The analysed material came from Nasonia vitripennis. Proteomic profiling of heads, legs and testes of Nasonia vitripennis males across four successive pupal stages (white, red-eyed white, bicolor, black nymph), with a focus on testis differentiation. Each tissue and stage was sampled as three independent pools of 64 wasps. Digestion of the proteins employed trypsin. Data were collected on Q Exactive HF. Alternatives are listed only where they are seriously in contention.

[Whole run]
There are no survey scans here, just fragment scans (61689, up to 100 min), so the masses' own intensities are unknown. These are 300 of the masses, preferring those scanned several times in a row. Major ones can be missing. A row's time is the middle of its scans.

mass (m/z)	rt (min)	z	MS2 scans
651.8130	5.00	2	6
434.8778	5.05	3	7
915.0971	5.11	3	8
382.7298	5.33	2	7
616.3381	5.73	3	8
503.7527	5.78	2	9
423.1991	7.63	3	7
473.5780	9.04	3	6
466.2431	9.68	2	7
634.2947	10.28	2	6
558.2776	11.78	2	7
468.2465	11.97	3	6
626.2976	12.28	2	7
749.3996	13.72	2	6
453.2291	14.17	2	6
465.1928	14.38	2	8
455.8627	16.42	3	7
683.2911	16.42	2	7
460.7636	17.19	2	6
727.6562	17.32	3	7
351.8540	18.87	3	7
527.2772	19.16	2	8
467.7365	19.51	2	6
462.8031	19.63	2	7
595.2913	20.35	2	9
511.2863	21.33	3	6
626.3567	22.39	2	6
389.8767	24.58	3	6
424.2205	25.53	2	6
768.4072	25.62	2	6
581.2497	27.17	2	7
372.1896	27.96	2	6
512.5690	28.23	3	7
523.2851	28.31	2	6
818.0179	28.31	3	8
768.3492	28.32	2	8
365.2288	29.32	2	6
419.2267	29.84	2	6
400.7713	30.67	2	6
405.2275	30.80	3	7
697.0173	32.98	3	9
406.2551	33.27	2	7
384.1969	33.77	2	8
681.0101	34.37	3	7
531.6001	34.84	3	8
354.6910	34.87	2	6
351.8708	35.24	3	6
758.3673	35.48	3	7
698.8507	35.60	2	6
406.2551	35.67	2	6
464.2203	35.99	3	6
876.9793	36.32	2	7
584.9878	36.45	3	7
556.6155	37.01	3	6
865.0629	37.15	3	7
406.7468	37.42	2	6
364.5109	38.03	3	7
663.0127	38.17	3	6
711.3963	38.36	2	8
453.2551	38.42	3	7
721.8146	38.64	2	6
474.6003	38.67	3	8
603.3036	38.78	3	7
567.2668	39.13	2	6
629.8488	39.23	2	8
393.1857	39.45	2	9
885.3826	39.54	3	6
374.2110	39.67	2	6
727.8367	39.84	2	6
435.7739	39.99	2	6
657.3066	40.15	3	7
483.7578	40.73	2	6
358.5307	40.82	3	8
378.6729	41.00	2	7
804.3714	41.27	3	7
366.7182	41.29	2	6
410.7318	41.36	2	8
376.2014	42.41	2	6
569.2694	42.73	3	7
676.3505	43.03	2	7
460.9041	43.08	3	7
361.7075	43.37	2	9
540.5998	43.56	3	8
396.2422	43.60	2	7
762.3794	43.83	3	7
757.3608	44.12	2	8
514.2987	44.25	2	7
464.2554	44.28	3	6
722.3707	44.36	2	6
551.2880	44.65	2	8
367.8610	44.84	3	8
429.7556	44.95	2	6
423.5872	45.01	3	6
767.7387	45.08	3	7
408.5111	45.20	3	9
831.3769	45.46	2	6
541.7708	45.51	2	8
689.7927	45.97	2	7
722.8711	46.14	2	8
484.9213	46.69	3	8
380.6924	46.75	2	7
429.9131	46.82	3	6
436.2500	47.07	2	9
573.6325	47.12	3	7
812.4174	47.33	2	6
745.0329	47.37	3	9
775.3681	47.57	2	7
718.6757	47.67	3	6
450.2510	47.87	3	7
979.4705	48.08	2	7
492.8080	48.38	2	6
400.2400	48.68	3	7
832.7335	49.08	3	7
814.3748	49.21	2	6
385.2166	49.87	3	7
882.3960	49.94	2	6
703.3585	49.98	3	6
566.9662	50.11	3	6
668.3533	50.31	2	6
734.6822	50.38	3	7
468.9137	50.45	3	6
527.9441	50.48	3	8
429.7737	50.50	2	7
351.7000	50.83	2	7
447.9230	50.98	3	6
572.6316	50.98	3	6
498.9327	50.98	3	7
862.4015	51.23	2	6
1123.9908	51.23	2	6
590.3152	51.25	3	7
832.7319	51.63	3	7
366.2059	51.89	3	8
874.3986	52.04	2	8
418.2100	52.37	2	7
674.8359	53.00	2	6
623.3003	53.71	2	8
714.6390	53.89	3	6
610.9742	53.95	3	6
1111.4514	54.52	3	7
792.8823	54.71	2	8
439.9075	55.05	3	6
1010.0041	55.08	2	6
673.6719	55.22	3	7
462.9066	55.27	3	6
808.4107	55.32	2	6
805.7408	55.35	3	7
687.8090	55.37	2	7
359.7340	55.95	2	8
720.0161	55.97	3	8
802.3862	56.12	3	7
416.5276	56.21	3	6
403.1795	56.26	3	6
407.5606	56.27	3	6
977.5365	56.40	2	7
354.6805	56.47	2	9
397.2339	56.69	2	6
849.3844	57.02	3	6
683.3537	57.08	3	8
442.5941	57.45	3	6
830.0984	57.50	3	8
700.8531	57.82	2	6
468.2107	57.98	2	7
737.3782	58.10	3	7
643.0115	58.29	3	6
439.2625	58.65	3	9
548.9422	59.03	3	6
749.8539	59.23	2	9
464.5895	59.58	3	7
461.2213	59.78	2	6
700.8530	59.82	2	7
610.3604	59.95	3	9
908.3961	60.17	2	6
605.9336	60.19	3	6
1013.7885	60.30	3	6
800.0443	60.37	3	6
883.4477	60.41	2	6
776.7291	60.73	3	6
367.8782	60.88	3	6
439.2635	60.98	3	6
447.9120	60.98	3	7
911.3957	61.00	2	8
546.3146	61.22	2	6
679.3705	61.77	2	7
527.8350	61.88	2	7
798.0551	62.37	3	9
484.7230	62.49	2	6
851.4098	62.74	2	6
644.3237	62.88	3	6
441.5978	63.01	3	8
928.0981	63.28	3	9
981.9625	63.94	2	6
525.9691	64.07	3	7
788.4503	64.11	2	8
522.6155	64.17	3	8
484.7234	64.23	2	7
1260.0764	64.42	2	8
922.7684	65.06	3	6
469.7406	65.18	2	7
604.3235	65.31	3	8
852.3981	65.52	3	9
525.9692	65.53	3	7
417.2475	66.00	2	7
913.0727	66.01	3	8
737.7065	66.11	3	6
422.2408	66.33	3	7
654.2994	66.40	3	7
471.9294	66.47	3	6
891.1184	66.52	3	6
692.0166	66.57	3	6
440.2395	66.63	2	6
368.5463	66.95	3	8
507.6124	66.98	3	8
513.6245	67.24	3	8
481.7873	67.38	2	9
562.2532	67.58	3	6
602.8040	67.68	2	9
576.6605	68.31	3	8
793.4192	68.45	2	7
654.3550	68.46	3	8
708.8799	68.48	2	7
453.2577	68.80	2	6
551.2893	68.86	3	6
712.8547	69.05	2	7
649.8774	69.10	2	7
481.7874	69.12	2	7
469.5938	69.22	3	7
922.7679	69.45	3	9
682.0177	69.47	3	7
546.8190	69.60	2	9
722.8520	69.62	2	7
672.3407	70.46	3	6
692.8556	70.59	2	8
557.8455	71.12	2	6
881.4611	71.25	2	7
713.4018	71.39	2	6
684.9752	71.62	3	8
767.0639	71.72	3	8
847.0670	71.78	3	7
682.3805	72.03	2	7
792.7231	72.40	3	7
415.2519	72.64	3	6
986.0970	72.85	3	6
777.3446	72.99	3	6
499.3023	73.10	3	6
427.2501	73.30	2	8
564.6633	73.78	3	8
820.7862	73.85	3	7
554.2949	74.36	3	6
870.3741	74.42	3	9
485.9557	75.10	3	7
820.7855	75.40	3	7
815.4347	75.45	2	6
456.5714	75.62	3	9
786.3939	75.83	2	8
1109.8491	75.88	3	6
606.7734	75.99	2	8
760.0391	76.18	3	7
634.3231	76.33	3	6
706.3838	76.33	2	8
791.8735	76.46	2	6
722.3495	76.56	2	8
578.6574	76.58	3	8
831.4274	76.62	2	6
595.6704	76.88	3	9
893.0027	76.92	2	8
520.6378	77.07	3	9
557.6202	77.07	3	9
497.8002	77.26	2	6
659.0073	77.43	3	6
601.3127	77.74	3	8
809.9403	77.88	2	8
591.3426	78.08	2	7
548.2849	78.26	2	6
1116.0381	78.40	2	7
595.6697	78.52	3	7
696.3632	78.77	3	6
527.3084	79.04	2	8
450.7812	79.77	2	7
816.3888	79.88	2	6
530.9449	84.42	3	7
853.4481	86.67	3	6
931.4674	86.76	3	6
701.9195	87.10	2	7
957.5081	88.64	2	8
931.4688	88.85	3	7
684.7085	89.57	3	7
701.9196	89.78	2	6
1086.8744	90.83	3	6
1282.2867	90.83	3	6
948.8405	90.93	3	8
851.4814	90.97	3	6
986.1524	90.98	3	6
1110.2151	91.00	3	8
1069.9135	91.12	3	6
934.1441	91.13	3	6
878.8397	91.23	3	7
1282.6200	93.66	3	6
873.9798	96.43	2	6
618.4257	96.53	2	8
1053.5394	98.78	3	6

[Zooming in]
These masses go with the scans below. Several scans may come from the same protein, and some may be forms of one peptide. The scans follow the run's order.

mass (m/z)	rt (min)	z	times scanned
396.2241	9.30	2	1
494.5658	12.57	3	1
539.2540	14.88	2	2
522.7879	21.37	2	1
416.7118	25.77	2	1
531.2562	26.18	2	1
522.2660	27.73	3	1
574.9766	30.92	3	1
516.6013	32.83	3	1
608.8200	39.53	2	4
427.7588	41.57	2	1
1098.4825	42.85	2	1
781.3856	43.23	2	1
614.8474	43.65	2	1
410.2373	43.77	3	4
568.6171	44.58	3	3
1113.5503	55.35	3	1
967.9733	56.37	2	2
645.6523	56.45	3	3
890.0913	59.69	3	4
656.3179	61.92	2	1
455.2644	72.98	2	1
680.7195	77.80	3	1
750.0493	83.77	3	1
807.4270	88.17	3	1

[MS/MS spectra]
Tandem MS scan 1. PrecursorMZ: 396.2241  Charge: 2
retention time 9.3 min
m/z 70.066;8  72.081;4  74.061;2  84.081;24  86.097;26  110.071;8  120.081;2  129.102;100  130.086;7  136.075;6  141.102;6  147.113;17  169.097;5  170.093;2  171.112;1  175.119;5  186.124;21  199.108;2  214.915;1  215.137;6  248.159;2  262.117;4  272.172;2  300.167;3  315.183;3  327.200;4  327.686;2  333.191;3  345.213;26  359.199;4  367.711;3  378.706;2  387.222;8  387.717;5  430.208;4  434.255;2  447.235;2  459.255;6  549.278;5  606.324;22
Best candidate: GKFNPTK
Chance of being right: 0.99
Peak annotations:
129.10 y1-H2O
345.21 y3
84.08 Imm-K-NH3
606.32 y5
186.12 b2
147.11 y1
70.07 Imm-P
387.22 precursor-H2O^2+
130.09 y1-NH3
459.26 y4
169.10 b2-NH3
430.21 b4-NH3
327.20 y3-H2O
262.12 int(FN)
359.20 y6-NH3^2+
367.71 y6^2+
315.18 b3-H2O
333.19 b3
120.08 Imm-F
248.16 y2
199.11 int(PT)
447.24 b4
74.06 Imm-T
171.11 int(PT-CO)

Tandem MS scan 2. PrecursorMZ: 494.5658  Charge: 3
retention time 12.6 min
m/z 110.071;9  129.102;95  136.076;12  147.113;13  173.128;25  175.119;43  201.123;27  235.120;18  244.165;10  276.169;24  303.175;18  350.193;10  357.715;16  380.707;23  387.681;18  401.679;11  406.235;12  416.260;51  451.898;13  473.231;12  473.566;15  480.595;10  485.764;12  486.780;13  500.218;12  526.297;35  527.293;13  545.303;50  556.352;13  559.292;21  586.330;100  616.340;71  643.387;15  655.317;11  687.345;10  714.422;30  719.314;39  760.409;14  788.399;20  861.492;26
Best candidate: TM[Oxidation]RAEGGM[Oxidation]AEIQR
Chance of being right: 0.99
Peak annotations:
616.34 y5
416.26 y3
545.30 y4
175.12 y1
719.31 b7
303.18 y2
473.57 precursor-CH4SO^3+ M+1
527.29 y4-H2O
473.23 precursor-CH4SO^3+
655.32 b7-CH4SO

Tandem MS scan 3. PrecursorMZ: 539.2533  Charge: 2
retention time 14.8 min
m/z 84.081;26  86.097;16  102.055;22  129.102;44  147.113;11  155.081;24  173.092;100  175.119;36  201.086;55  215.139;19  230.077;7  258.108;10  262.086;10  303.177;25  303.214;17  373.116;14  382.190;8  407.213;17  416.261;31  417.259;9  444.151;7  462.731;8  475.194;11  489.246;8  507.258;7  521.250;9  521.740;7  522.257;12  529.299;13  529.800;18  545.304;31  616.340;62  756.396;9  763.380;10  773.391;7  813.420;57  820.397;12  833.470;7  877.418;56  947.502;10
Against scan 2, the neutral mass is about 404.18 Da lighter. Recurring here: that scan's y1, y2, y3, y4 and y5.
Best candidate: AEGGM[Oxidation]AEIQR
Chance of being right: 0.99
Peak annotations:
173.09 a2
616.34 y5
813.42 y8-CH4SO
877.42 y8
201.09 b2
175.12 y1
545.30 y4
416.26 y3
303.18 y2
102.06 Imm-E
86.10 Imm-L/I
820.40 y7
763.38 y6
258.11 b3
262.09 int(GGM[Oxidation])
756.40 y7-CH4SO
382.19 y6^2+
444.15 b5-H2O

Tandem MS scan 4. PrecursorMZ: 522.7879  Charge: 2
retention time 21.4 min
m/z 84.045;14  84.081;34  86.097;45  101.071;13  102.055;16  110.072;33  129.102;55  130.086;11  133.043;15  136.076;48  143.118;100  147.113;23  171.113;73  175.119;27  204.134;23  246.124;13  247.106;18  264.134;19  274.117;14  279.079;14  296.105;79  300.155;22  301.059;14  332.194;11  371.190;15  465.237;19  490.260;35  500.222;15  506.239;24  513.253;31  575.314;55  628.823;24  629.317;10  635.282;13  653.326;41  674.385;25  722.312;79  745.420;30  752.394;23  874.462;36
Best candidate: AVEAVGNASVK
Chance of being right: 0.99
Peak annotations:
143.12 a2
171.11 b2
575.31 y6
129.10 y1-H2O
874.46 y9
84.08 Imm-K-NH3
745.42 y8
674.39 y7
147.11 y1
300.16 b3
102.06 Imm-E
371.19 b4
84.05 Imm-E-H2O
130.09 y1-NH3
Likely interfering peptide: QYVYSAQGK/2 at m/z 522.26, with y2 204.13, y3 332.19, y5 490.26, y6 653.33, y7 752.39

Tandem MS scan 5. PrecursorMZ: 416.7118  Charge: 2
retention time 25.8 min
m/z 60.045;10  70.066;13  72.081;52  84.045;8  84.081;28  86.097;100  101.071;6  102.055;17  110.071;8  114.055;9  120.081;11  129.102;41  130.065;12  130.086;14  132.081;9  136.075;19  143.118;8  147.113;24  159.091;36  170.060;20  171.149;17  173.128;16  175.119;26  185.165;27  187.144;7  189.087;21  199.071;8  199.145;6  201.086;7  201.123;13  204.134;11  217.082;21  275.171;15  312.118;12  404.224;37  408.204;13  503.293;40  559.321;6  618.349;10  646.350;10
Best candidate: [Acetyl]-ASEVTQR
Chance of being right: 0.98
Peak annotations:
72.08 Imm-V
503.29 y4
404.22 y3
175.12 y1
102.06 Imm-E
312.12 b3-H2O
60.05 Imm-S
114.06 b1
84.05 Imm-E-H2O
201.09 b2
101.07 Imm-Q

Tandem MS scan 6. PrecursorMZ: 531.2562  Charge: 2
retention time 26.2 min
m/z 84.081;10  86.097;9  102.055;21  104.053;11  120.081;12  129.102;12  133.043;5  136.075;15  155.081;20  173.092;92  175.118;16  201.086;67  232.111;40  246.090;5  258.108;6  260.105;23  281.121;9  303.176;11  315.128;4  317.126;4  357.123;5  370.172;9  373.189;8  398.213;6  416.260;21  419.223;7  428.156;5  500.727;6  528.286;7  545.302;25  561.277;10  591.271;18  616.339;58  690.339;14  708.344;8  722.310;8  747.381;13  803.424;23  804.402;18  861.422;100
Compared with scan 3, the neutral mass is about 15.99 Da lighter. Recurring here: that scan's b2, b3, y1, y2, y3, y4 and y5. Moved by the same mass: that scan's y6 to 747.38, y7 to 804.40, y8 to 861.42.
Best candidate: AEGGMAEIQR
Chance of being right: 0.99
Peak annotations:
861.42 y8
173.09 a2
201.09 b2
616.34 y5
545.30 y4
416.26 y3
102.06 Imm-E
804.40 y7
175.12 y1
747.38 y6
104.05 Imm-M
303.18 y2
86.10 Imm-L/I
258.11 b3
246.09 int(GGM)
428.16 b5-H2O
317.13 int(GGMA)
315.13 b4
Likely interfering peptide: C[Carbamidomethyl]VLVGDGGTGK/2 at m/z 531.77, with b2 260.11, b3 373.19, y5 419.22, y7 591.27, y8 690.34, y9 803.42

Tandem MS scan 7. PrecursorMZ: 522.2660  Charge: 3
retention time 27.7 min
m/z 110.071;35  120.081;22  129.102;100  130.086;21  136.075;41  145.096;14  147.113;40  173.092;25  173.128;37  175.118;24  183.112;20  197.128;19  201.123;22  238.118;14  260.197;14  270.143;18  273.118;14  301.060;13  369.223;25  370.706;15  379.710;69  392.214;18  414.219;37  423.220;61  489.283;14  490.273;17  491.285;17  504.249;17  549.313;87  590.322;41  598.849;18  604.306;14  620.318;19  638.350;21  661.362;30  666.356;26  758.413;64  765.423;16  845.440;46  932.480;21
Best candidate: VKHEDVAM[Oxidation]FVGSTK at M+1
Chance of being right: 0.90
Peak annotations:
129.10 y1-H2O
147.11 y1
110.07 Imm-H
120.08 Imm-F
130.09 y1-NH3
638.35 y6
392.21 y4
491.29 y5

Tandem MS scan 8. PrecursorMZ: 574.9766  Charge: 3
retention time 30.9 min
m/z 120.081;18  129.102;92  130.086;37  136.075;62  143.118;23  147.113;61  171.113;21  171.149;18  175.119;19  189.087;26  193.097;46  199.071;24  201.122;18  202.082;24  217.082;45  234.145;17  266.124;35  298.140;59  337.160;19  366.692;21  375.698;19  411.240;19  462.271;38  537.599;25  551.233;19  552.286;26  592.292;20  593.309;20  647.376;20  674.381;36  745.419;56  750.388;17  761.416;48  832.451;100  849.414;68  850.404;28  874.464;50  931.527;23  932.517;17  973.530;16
Relative to scan 4, this peptide measures about 678.35 Da heavier. Shared peaks include scan 4's y1, y7, y8 and y9.
Best candidate: AGHAVDKAVEAVGNASVK
Chance of being right: 0.90
Peak annotations:
129.10 y1-H2O
147.11 y1
745.42 y8
874.46 y9
130.09 y1-NH3
674.38 y7
266.12 b3
366.69 b8-H2O^2+
337.16 b4
375.70 b8^2+
750.39 b8
973.53 y10

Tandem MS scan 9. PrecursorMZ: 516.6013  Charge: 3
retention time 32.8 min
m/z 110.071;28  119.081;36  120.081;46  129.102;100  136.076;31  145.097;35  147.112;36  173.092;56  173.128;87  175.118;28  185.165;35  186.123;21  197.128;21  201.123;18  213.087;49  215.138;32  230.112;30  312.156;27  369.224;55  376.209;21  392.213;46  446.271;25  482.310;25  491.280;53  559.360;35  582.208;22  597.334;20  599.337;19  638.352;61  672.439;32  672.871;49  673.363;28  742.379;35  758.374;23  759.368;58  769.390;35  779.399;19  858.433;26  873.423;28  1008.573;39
Best candidate: VKHEDVAMFVGSTK
Chance of being right: 0.90
Peak annotations:
129.10 y1-H2O
638.35 y6
491.28 y5
392.21 y4
120.08 Imm-F
147.11 y1
769.39 y7
110.07 Imm-H
779.40 b7

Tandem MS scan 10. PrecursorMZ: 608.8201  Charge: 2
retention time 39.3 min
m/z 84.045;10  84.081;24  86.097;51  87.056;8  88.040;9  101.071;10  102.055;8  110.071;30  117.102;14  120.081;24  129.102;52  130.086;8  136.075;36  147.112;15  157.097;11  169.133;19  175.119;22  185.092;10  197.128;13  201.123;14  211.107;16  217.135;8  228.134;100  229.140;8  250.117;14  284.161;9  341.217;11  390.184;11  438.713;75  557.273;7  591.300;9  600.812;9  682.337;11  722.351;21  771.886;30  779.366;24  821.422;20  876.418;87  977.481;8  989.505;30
Best candidate: QVLPGMMERR
Chance of being right: 0.90
Peak annotations:
228.13 b2
876.42 y7
438.71 y7^2+
86.10 Imm-L/I
989.51 y8
779.37 y6
175.12 y1
722.35 y5
211.11 b2-NH3
341.22 b3
390.18 y6^2+
101.07 a1
84.05 Imm-E-H2O
591.30 y4
102.06 Imm-E

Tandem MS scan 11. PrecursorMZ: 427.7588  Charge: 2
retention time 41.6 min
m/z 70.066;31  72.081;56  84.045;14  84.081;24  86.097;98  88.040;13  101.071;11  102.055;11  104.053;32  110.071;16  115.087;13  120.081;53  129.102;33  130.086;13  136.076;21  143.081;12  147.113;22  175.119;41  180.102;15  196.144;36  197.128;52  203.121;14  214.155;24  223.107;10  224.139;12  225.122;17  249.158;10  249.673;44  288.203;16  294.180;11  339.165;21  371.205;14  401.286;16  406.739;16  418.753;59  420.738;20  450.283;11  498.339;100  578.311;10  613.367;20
Best candidate: QIDPIIR
Chance of being right: 0.98
Peak annotations:
498.34 y4
86.10 Imm-L/I
418.75 precursor-H2O^2+
249.67 y4^2+
175.12 y1
70.07 Imm-P
214.16 a2
339.17 b3-H2O
613.37 y5
225.12 b2-NH3
401.29 y3
288.20 y2
84.05 Imm-Q-NH3
88.04 Imm-D
224.14 b2-H2O
101.07 a1

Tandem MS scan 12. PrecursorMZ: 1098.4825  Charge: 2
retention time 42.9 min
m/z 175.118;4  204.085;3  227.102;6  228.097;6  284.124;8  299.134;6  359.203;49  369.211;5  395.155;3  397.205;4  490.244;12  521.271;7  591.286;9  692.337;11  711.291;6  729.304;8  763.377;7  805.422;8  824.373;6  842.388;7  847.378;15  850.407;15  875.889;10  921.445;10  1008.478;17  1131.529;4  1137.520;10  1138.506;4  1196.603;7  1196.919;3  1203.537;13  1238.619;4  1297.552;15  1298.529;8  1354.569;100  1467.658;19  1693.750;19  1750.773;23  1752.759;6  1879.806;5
Best candidate: ASSAEGPEIGC[Carbamidomethyl]ESASATTMPSR
Chance of being right: 0.99
Peak annotations:
1354.57 y13
359.20 y3
1750.77 y17
1693.75 y16
1467.66 y14
1008.48 y10
1297.55 y12
850.41 y8
847.38 y16^2+
490.24 y4
692.34 y6
875.89 y17^2+
921.45 y9
1137.52 y11
591.29 y5
284.12 int(EGP)
729.30 b8
842.39 b9
763.38 y7
299.13 b4-H2O
227.10 int(PE)
824.37 b9-H2O
228.10 b3-H2O
711.29 b8-H2O
1879.81 y18
175.12 y1
397.21 int(GPEI)

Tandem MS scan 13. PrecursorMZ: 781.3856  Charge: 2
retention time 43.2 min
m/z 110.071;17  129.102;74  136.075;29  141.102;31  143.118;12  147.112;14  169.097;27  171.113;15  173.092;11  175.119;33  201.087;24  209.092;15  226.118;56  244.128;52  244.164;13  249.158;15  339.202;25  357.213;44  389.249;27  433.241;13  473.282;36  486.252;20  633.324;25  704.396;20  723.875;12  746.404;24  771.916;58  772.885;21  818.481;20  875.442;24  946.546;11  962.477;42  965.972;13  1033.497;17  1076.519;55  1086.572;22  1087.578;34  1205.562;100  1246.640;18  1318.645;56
Best candidate: DKIENSEIEDTLR
Chance of being right: 0.99
Peak annotations:
1205.56 y10
226.12 b2-H2O
1318.65 y11
1076.52 y9
244.13 b2
357.21 b3
962.48 y8
175.12 y1
389.25 y3
633.32 y5
339.20 b3-H2O
746.40 y6
875.44 y7
486.25 b4
723.88 y12^2+

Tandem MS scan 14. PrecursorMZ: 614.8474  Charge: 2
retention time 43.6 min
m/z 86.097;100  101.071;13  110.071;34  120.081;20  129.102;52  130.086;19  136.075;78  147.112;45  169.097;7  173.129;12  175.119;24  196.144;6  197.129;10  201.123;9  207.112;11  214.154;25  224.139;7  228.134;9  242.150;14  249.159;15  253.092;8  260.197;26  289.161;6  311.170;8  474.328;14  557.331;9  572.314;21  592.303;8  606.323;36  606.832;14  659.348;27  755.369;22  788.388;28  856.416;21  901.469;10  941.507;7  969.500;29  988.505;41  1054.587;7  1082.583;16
Best candidate: DATRVPDTLLK
Chance of being right: 0.99
Peak annotations:
86.10 Imm-L/I
129.10 y1-H2O
147.11 y1
969.50 b9
260.20 y2
755.37 b7
856.42 b8
130.09 y1-NH3
1082.58 b10
474.33 y4
557.33 y10^2+
1054.59 a10
941.51 a9

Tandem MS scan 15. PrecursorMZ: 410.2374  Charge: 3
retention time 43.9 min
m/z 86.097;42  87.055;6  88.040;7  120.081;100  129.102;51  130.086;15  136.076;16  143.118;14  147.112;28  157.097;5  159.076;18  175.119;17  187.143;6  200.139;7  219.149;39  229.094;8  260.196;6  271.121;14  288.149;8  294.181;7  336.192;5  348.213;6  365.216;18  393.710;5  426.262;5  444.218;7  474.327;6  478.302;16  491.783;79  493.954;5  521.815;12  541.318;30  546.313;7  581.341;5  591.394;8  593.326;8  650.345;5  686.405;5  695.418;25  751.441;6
Same neutral mass as scan 14, at another charge and at about the same time. Shared peaks include scan 14's y1, y2 and y4.
Best candidate: DATRVPDTLLK
Chance of being right: 0.90
Peak annotations:
129.10 y1-H2O
86.10 Imm-L/I
147.11 y1
159.08 a2
130.09 y1-NH3
521.82 y9^2+
88.04 a1
444.22 b4
348.21 y9^3+
187.14 y3^2+
260.20 y2
474.33 y4
686.41 y6

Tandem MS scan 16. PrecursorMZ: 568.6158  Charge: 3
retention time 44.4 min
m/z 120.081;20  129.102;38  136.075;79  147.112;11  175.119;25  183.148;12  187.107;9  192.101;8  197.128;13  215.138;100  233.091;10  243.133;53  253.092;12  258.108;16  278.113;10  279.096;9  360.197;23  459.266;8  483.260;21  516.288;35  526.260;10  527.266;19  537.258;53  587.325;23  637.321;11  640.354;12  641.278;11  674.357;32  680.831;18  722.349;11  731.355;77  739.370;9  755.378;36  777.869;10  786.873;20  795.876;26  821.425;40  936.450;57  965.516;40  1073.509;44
Best candidate: LETSSIHDFSAGVANR
Chance of being right: 0.99
Peak annotations:
215.14 a2
731.36 y14^2+
936.45 y9
537.26 y10^2+
243.13 b2
1073.51 y10
821.43 y8
516.29 y5
674.36 y7
795.88 y15^2+
175.12 y1
587.33 y6
360.20 y3
120.08 Imm-F
786.87 y15-H2O^2+
680.83 y13^2+
253.09 int(HD)
637.32 y12^2+
722.35 y14-H2O^2+
459.27 y4
Likely interfering peptide: YNYDGQPIDISQHR/3 at m/z 569.27, with b2 278.11, y4 527.27, y5 640.35, y6 755.38, y8 965.52

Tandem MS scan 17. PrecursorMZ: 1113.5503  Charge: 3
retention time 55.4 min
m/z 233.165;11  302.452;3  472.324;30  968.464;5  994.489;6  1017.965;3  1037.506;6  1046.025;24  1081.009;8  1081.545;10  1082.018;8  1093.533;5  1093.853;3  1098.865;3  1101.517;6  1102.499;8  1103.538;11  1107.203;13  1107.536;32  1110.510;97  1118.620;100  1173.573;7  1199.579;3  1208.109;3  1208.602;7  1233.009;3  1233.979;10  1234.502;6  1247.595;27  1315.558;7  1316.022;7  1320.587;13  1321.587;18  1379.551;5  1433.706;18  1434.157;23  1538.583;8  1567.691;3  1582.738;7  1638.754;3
Best candidate: GVAEANKGYLEDRRPSSNC[Carbamidomethyl]DPYAVTDALIR at M+1
Chance of being right: 0.60
Peak annotations:
1118.62 y10
1110.51 b20^2+
1107.54 precursor-NH3^3+
472.32 y4
1247.60 b12
1046.03 y18^2+
1107.20 precursor-H2O^3+
1103.54 y19^2+
1037.51 y18-NH3^2+

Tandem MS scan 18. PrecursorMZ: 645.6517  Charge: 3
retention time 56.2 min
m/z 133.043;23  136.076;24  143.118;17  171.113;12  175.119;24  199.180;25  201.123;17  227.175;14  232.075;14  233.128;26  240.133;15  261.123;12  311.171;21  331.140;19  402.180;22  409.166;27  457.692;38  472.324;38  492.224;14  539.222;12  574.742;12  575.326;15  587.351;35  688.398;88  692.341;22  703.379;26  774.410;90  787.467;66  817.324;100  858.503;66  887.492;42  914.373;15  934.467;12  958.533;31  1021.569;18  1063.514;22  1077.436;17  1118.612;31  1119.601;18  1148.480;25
Best candidate: RPSSNC[Carbamidomethyl]DPYAVTDALIR
Chance of being right: 0.99
Peak annotations:
817.32 b7
688.40 y6
787.47 y7
858.50 y8
457.69 b8^2+
472.32 y4
587.35 y5
1118.61 y10
409.17 b7^2+
233.13 int(PY-CO)
1148.48 b10
199.18 int(LI-CO)
136.08 Imm-Y
175.12 y1
133.04 Imm-C(cam)
1021.57 y9
1077.44 b9
201.12 int(VT)
914.37 b8
227.18 int(LI)
574.74 b10^2+
539.22 b9^2+
261.12 int(PY)
Likely interfering peptide: GLC[Carbamidomethyl]AIAQAESLR/2 at m/z 644.84, with b2 171.11, b3 331.14, b4 402.18, y7 774.41, y8 887.49, y9 958.53

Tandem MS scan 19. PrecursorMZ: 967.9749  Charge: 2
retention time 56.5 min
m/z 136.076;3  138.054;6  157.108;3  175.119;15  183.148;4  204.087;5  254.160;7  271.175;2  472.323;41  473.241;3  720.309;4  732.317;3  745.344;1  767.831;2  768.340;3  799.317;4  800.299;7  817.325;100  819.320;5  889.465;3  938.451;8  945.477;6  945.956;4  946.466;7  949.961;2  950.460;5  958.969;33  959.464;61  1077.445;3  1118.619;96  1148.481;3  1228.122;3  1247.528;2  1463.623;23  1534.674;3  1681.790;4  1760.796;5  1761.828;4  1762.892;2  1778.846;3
The same neutral mass as scan 18, at another charge and at about the same time. Recurring here: scan 18's b7, b9, b10, y1, y4 and y10.
Best candidate: RPSSNC[Carbamidomethyl]DPYAVTDALIR
Chance of being right: 0.99
Peak annotations:
817.33 b7
1118.62 y10
959.46 precursor-NH3^2+
472.32 y4
958.97 precursor-H2O^2+
1463.62 b13
175.12 y1
254.16 b2
800.30 b7-NH3
1760.80 b16
1761.83 y16-NH3
1681.79 y15
799.32 b7-H2O
1778.85 y16
157.11 y1-H2O
1534.67 b14
1148.48 b10
1077.45 b9
136.08 Imm-Y
732.32 b13^2+
767.83 b14^2+
271.18 y2-NH3
1247.53 b11
745.34 y13-H2O^2+

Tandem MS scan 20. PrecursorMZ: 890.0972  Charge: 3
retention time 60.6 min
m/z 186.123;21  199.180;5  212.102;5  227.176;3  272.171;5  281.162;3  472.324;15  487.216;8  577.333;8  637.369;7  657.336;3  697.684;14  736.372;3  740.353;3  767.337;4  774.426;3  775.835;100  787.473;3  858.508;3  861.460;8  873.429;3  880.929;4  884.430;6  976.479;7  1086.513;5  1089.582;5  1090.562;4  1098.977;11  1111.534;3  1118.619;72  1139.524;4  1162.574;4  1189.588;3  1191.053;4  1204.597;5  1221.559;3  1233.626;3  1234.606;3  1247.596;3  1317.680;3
Relative to scan 19, the neutral mass is about 733.33 Da heavier. Shared peaks include that scan's y4 and y10. Moved by the same mass, divided by the ion's charge: scan 19's b13^2+ to 1098.98 (b19^2+ here).
Best candidate: GYLEDRRPSSNC[Carbamidomethyl]DPYAVTDALIR
Chance of being right: 0.90
Peak annotations:
775.84 b13^2+
1118.62 y10
472.32 y4
1098.98 b19^2+
884.43 precursor-NH3^3+
199.18 int(LI-CO)
767.34 b13-NH3^2+
880.93 y16-H2O^2+
1191.05 b21^2+
873.43 b7-NH3
858.51 y8
227.18 int(LI)
787.47 y7
1247.60 b22^2+
1233.63 y11

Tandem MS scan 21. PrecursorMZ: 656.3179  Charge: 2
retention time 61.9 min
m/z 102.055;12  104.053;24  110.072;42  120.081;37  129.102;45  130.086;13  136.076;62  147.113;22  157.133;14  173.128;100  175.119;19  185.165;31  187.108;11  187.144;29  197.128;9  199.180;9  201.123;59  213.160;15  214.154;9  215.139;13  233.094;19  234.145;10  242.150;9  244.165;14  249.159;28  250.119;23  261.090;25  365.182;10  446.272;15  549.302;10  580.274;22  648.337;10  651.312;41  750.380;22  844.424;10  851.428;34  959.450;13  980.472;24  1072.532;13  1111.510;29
Best candidate: SIMETVASQMSK
Chance of being right: 0.99
Peak annotations:
173.13 a2
201.12 b2
129.10 y1-H2O
651.31 y6
851.43 y8
1111.51 y10
261.09 int(ME)
980.47 y9
104.05 Imm-M
580.27 y5
750.38 y7
147.11 y1
233.09 int(ME-CO)
130.09 y1-NH3
102.06 Imm-E
365.18 y3
234.15 y2

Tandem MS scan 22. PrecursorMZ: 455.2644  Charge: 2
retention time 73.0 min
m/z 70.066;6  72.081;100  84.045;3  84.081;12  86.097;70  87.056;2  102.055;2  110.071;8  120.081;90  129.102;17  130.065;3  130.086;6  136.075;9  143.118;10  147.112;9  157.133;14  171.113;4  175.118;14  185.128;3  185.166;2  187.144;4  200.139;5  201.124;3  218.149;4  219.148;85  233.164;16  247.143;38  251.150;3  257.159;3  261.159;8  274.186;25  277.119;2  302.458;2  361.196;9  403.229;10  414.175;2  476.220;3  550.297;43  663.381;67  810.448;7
Best candidate: VFLFEVR
Chance of being right: 0.99
Peak annotations:
72.08 Imm-V
120.08 Imm-F
219.15 a2
86.10 Imm-L/I
663.38 y5
550.30 y4
247.14 b2
274.19 y2
233.16 int(FL-CO)
175.12 y1
403.23 y3
261.16 int(FL)
810.45 y6
257.16 y2-NH3
84.05 Imm-E-H2O
277.12 int(FE)
102.06 Imm-E

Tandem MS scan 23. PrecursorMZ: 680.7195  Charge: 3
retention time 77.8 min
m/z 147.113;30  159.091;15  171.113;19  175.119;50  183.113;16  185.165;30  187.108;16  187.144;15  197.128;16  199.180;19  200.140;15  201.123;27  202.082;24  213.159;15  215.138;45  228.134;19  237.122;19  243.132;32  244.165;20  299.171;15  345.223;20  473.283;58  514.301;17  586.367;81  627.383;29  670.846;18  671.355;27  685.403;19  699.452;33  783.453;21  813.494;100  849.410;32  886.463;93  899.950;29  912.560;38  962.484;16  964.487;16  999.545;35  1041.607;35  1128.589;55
Best candidate: KATGGVISGDIEVNLLQAVR
Chance of being right: 0.99
Peak annotations:
813.49 y7
886.46 b10
586.37 y5
473.28 y4
1128.59 b12
175.12 y1
215.14 int(IE-CO)
912.56 y8
999.55 b11
1041.61 y9
699.45 y6
243.13 int(IE)
185.17 int(VI-CO)
627.38 b7
201.12 int(IS)
671.36 b14^2+
345.22 y3
228.13 int(NL)
171.11 int(AV)
514.30 b6
183.11 b2-NH3
213.16 int(VI)
299.17 int(QAV)
200.14 b2

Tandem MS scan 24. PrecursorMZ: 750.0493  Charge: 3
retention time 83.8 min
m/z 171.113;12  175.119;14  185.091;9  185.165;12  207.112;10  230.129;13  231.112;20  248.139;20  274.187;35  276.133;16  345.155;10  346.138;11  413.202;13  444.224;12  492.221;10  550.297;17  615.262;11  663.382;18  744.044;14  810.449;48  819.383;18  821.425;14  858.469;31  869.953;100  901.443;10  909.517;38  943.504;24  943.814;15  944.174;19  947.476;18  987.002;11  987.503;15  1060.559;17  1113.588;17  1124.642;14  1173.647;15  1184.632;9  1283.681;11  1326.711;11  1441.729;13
Compared with scan 22, the neutral mass is about 1338.61 Da heavier. Shared peaks include scan 22's y1, y2, y4, y5 and y6.
Best candidate: QFSFPSIDSDSKVFLFEVR
Chance of being right: 0.99
Peak annotations:
869.95 y15^2+
810.45 y6
909.52 y7
274.19 y2
248.14 a2
663.38 y5
550.30 y4
276.13 b2
987.50 y17^2+ M+1
744.04 precursor-H2O^3+
821.43 y14^2+
175.12 y1
1124.64 y9
1441.73 y12
413.20 int(PSID)
346.14 b3-NH3
1326.71 y11
615.26 int(PSIDSD)
987.00 y17^2+
345.16 b3-H2O
492.22 b4-H2O
185.09 int(PS)

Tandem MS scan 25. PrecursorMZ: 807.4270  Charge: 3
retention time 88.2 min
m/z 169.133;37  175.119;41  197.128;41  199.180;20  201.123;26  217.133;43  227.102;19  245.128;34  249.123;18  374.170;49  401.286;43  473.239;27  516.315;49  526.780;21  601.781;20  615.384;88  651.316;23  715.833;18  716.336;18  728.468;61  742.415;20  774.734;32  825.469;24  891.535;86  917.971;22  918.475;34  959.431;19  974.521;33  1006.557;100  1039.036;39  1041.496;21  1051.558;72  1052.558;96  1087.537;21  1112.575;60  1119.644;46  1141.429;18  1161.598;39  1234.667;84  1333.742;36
Best candidate: VPFEIEEDKVDIDYLVDILR
Chance of being right: 0.99
Peak annotations:
1006.56 y8
615.38 y5
891.54 y7
1234.67 y10
728.47 y6
1112.58 y18^2+
374.17 int(PFE)
516.32 y4
1119.64 y9
401.29 y3
217.13 int(PF-CO)
175.12 y1
197.13 b2
1039.04 y17^2+
169.13 a2
1333.74 y11
918.48 y15^2+ M+1
245.13 int(PF)
974.52 y16^2+
473.24 b4
651.32 b11^2+
917.97 y15^2+
1087.54 b9
959.43 b8

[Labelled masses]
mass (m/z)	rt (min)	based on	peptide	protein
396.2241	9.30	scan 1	GKFNPTK	G domain-containing protein (A0A7M7G4G5)
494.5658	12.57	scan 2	TM[Oxidation]RAEGGM[Oxidation]AEIQR	Glutamine synthetase (A0A7M7T9S9)
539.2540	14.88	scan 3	AEGGM[Oxidation]AEIQR	Glutamine synthetase (A0A7M7T9S9)
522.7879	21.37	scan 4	AVEAVGNASVK	G domain-containing protein (A0A7M7G4G5)
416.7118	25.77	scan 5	[Acetyl]-ASEVTQR	G domain-containing protein (A0A7M7G4G5)
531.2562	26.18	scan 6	AEGGMAEIQR	Glutamine synthetase (A0A7M7T9S9)
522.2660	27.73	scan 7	VKHEDVAM[Oxidation]FVGSTK at M+1	G domain-containing protein (A0A7M7G4G5)
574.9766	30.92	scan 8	AGHAVDKAVEAVGNASVK	G domain-containing protein (A0A7M7G4G5)
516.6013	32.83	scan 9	VKHEDVAMFVGSTK	G domain-containing protein (A0A7M7G4G5)
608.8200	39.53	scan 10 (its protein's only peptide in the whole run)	QVLPGMMERR	Ketoreductase domain-containing protein (A0A7M7H4V9) (rests on one peptide)
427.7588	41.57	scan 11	QIDPIIR	G domain-containing protein (A0A7M7G4G5)
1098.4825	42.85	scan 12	ASSAEGPEIGC[Carbamidomethyl]ESASATTMPSR	G domain-containing protein (A0A7M7G4G5)
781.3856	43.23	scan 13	DKIENSEIEDTLR	G domain-containing protein (A0A7M7G4G5)
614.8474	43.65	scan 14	DATRVPDTLLK	G domain-containing protein (A0A7M7G4G5)
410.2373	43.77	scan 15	DATRVPDTLLK	G domain-containing protein (A0A7M7G4G5)
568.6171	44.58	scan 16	LETSSIHDFSAGVANR	Glutamine synthetase (A0A7M7T9S9)
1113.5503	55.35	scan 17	GVAEANKGYLEDRRPSSNC[Carbamidomethyl]DPYAVTDALIR at M+1 (uncertain)	Glutamine synthetase (A0A7M7T9S9), if the peptide is right
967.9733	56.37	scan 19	RPSSNC[Carbamidomethyl]DPYAVTDALIR	Glutamine synthetase (A0A7M7T9S9)
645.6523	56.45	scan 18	RPSSNC[Carbamidomethyl]DPYAVTDALIR	Glutamine synthetase (A0A7M7T9S9)
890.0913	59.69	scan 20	GYLEDRRPSSNC[Carbamidomethyl]DPYAVTDALIR	Glutamine synthetase (A0A7M7T9S9)
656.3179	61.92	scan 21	SIMETVASQMSK	G domain-containing protein (A0A7M7G4G5)
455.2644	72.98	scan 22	VFLFEVR	G domain-containing protein (A0A7M7G4G5)
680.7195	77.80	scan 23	KATGGVISGDIEVNLLQAVR	G domain-containing protein (A0A7M7G4G5)
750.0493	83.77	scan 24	QFSFPSIDSDSKVFLFEVR	G domain-containing protein (A0A7M7G4G5)
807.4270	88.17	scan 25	VPFEIEEDKVDIDYLVDILR	G domain-containing protein (A0A7M7G4G5)

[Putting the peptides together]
- Scans 1, 4, 5, 7, 8, 9, 11, 12, 13, 14, 15, 21, 22, 23, 24 and 25: 14 peptides of G domain-containing protein (100119416, A0A7M7G4G5). These scans cover residues 2-8, 35-48, 73-79, 83-104, 196-215, 249-298, 372-391, 414-425 and 484-501 of its 518 residues.
- Scans 2, 3, 6, 16, 18, 19 and 20: 5 peptides of Glutamine synthetase (A0A7M7T9S9). These scans cover residues 304-316, 348-363 and 379-401 of its 407 residues. Scan 17 may belong here too.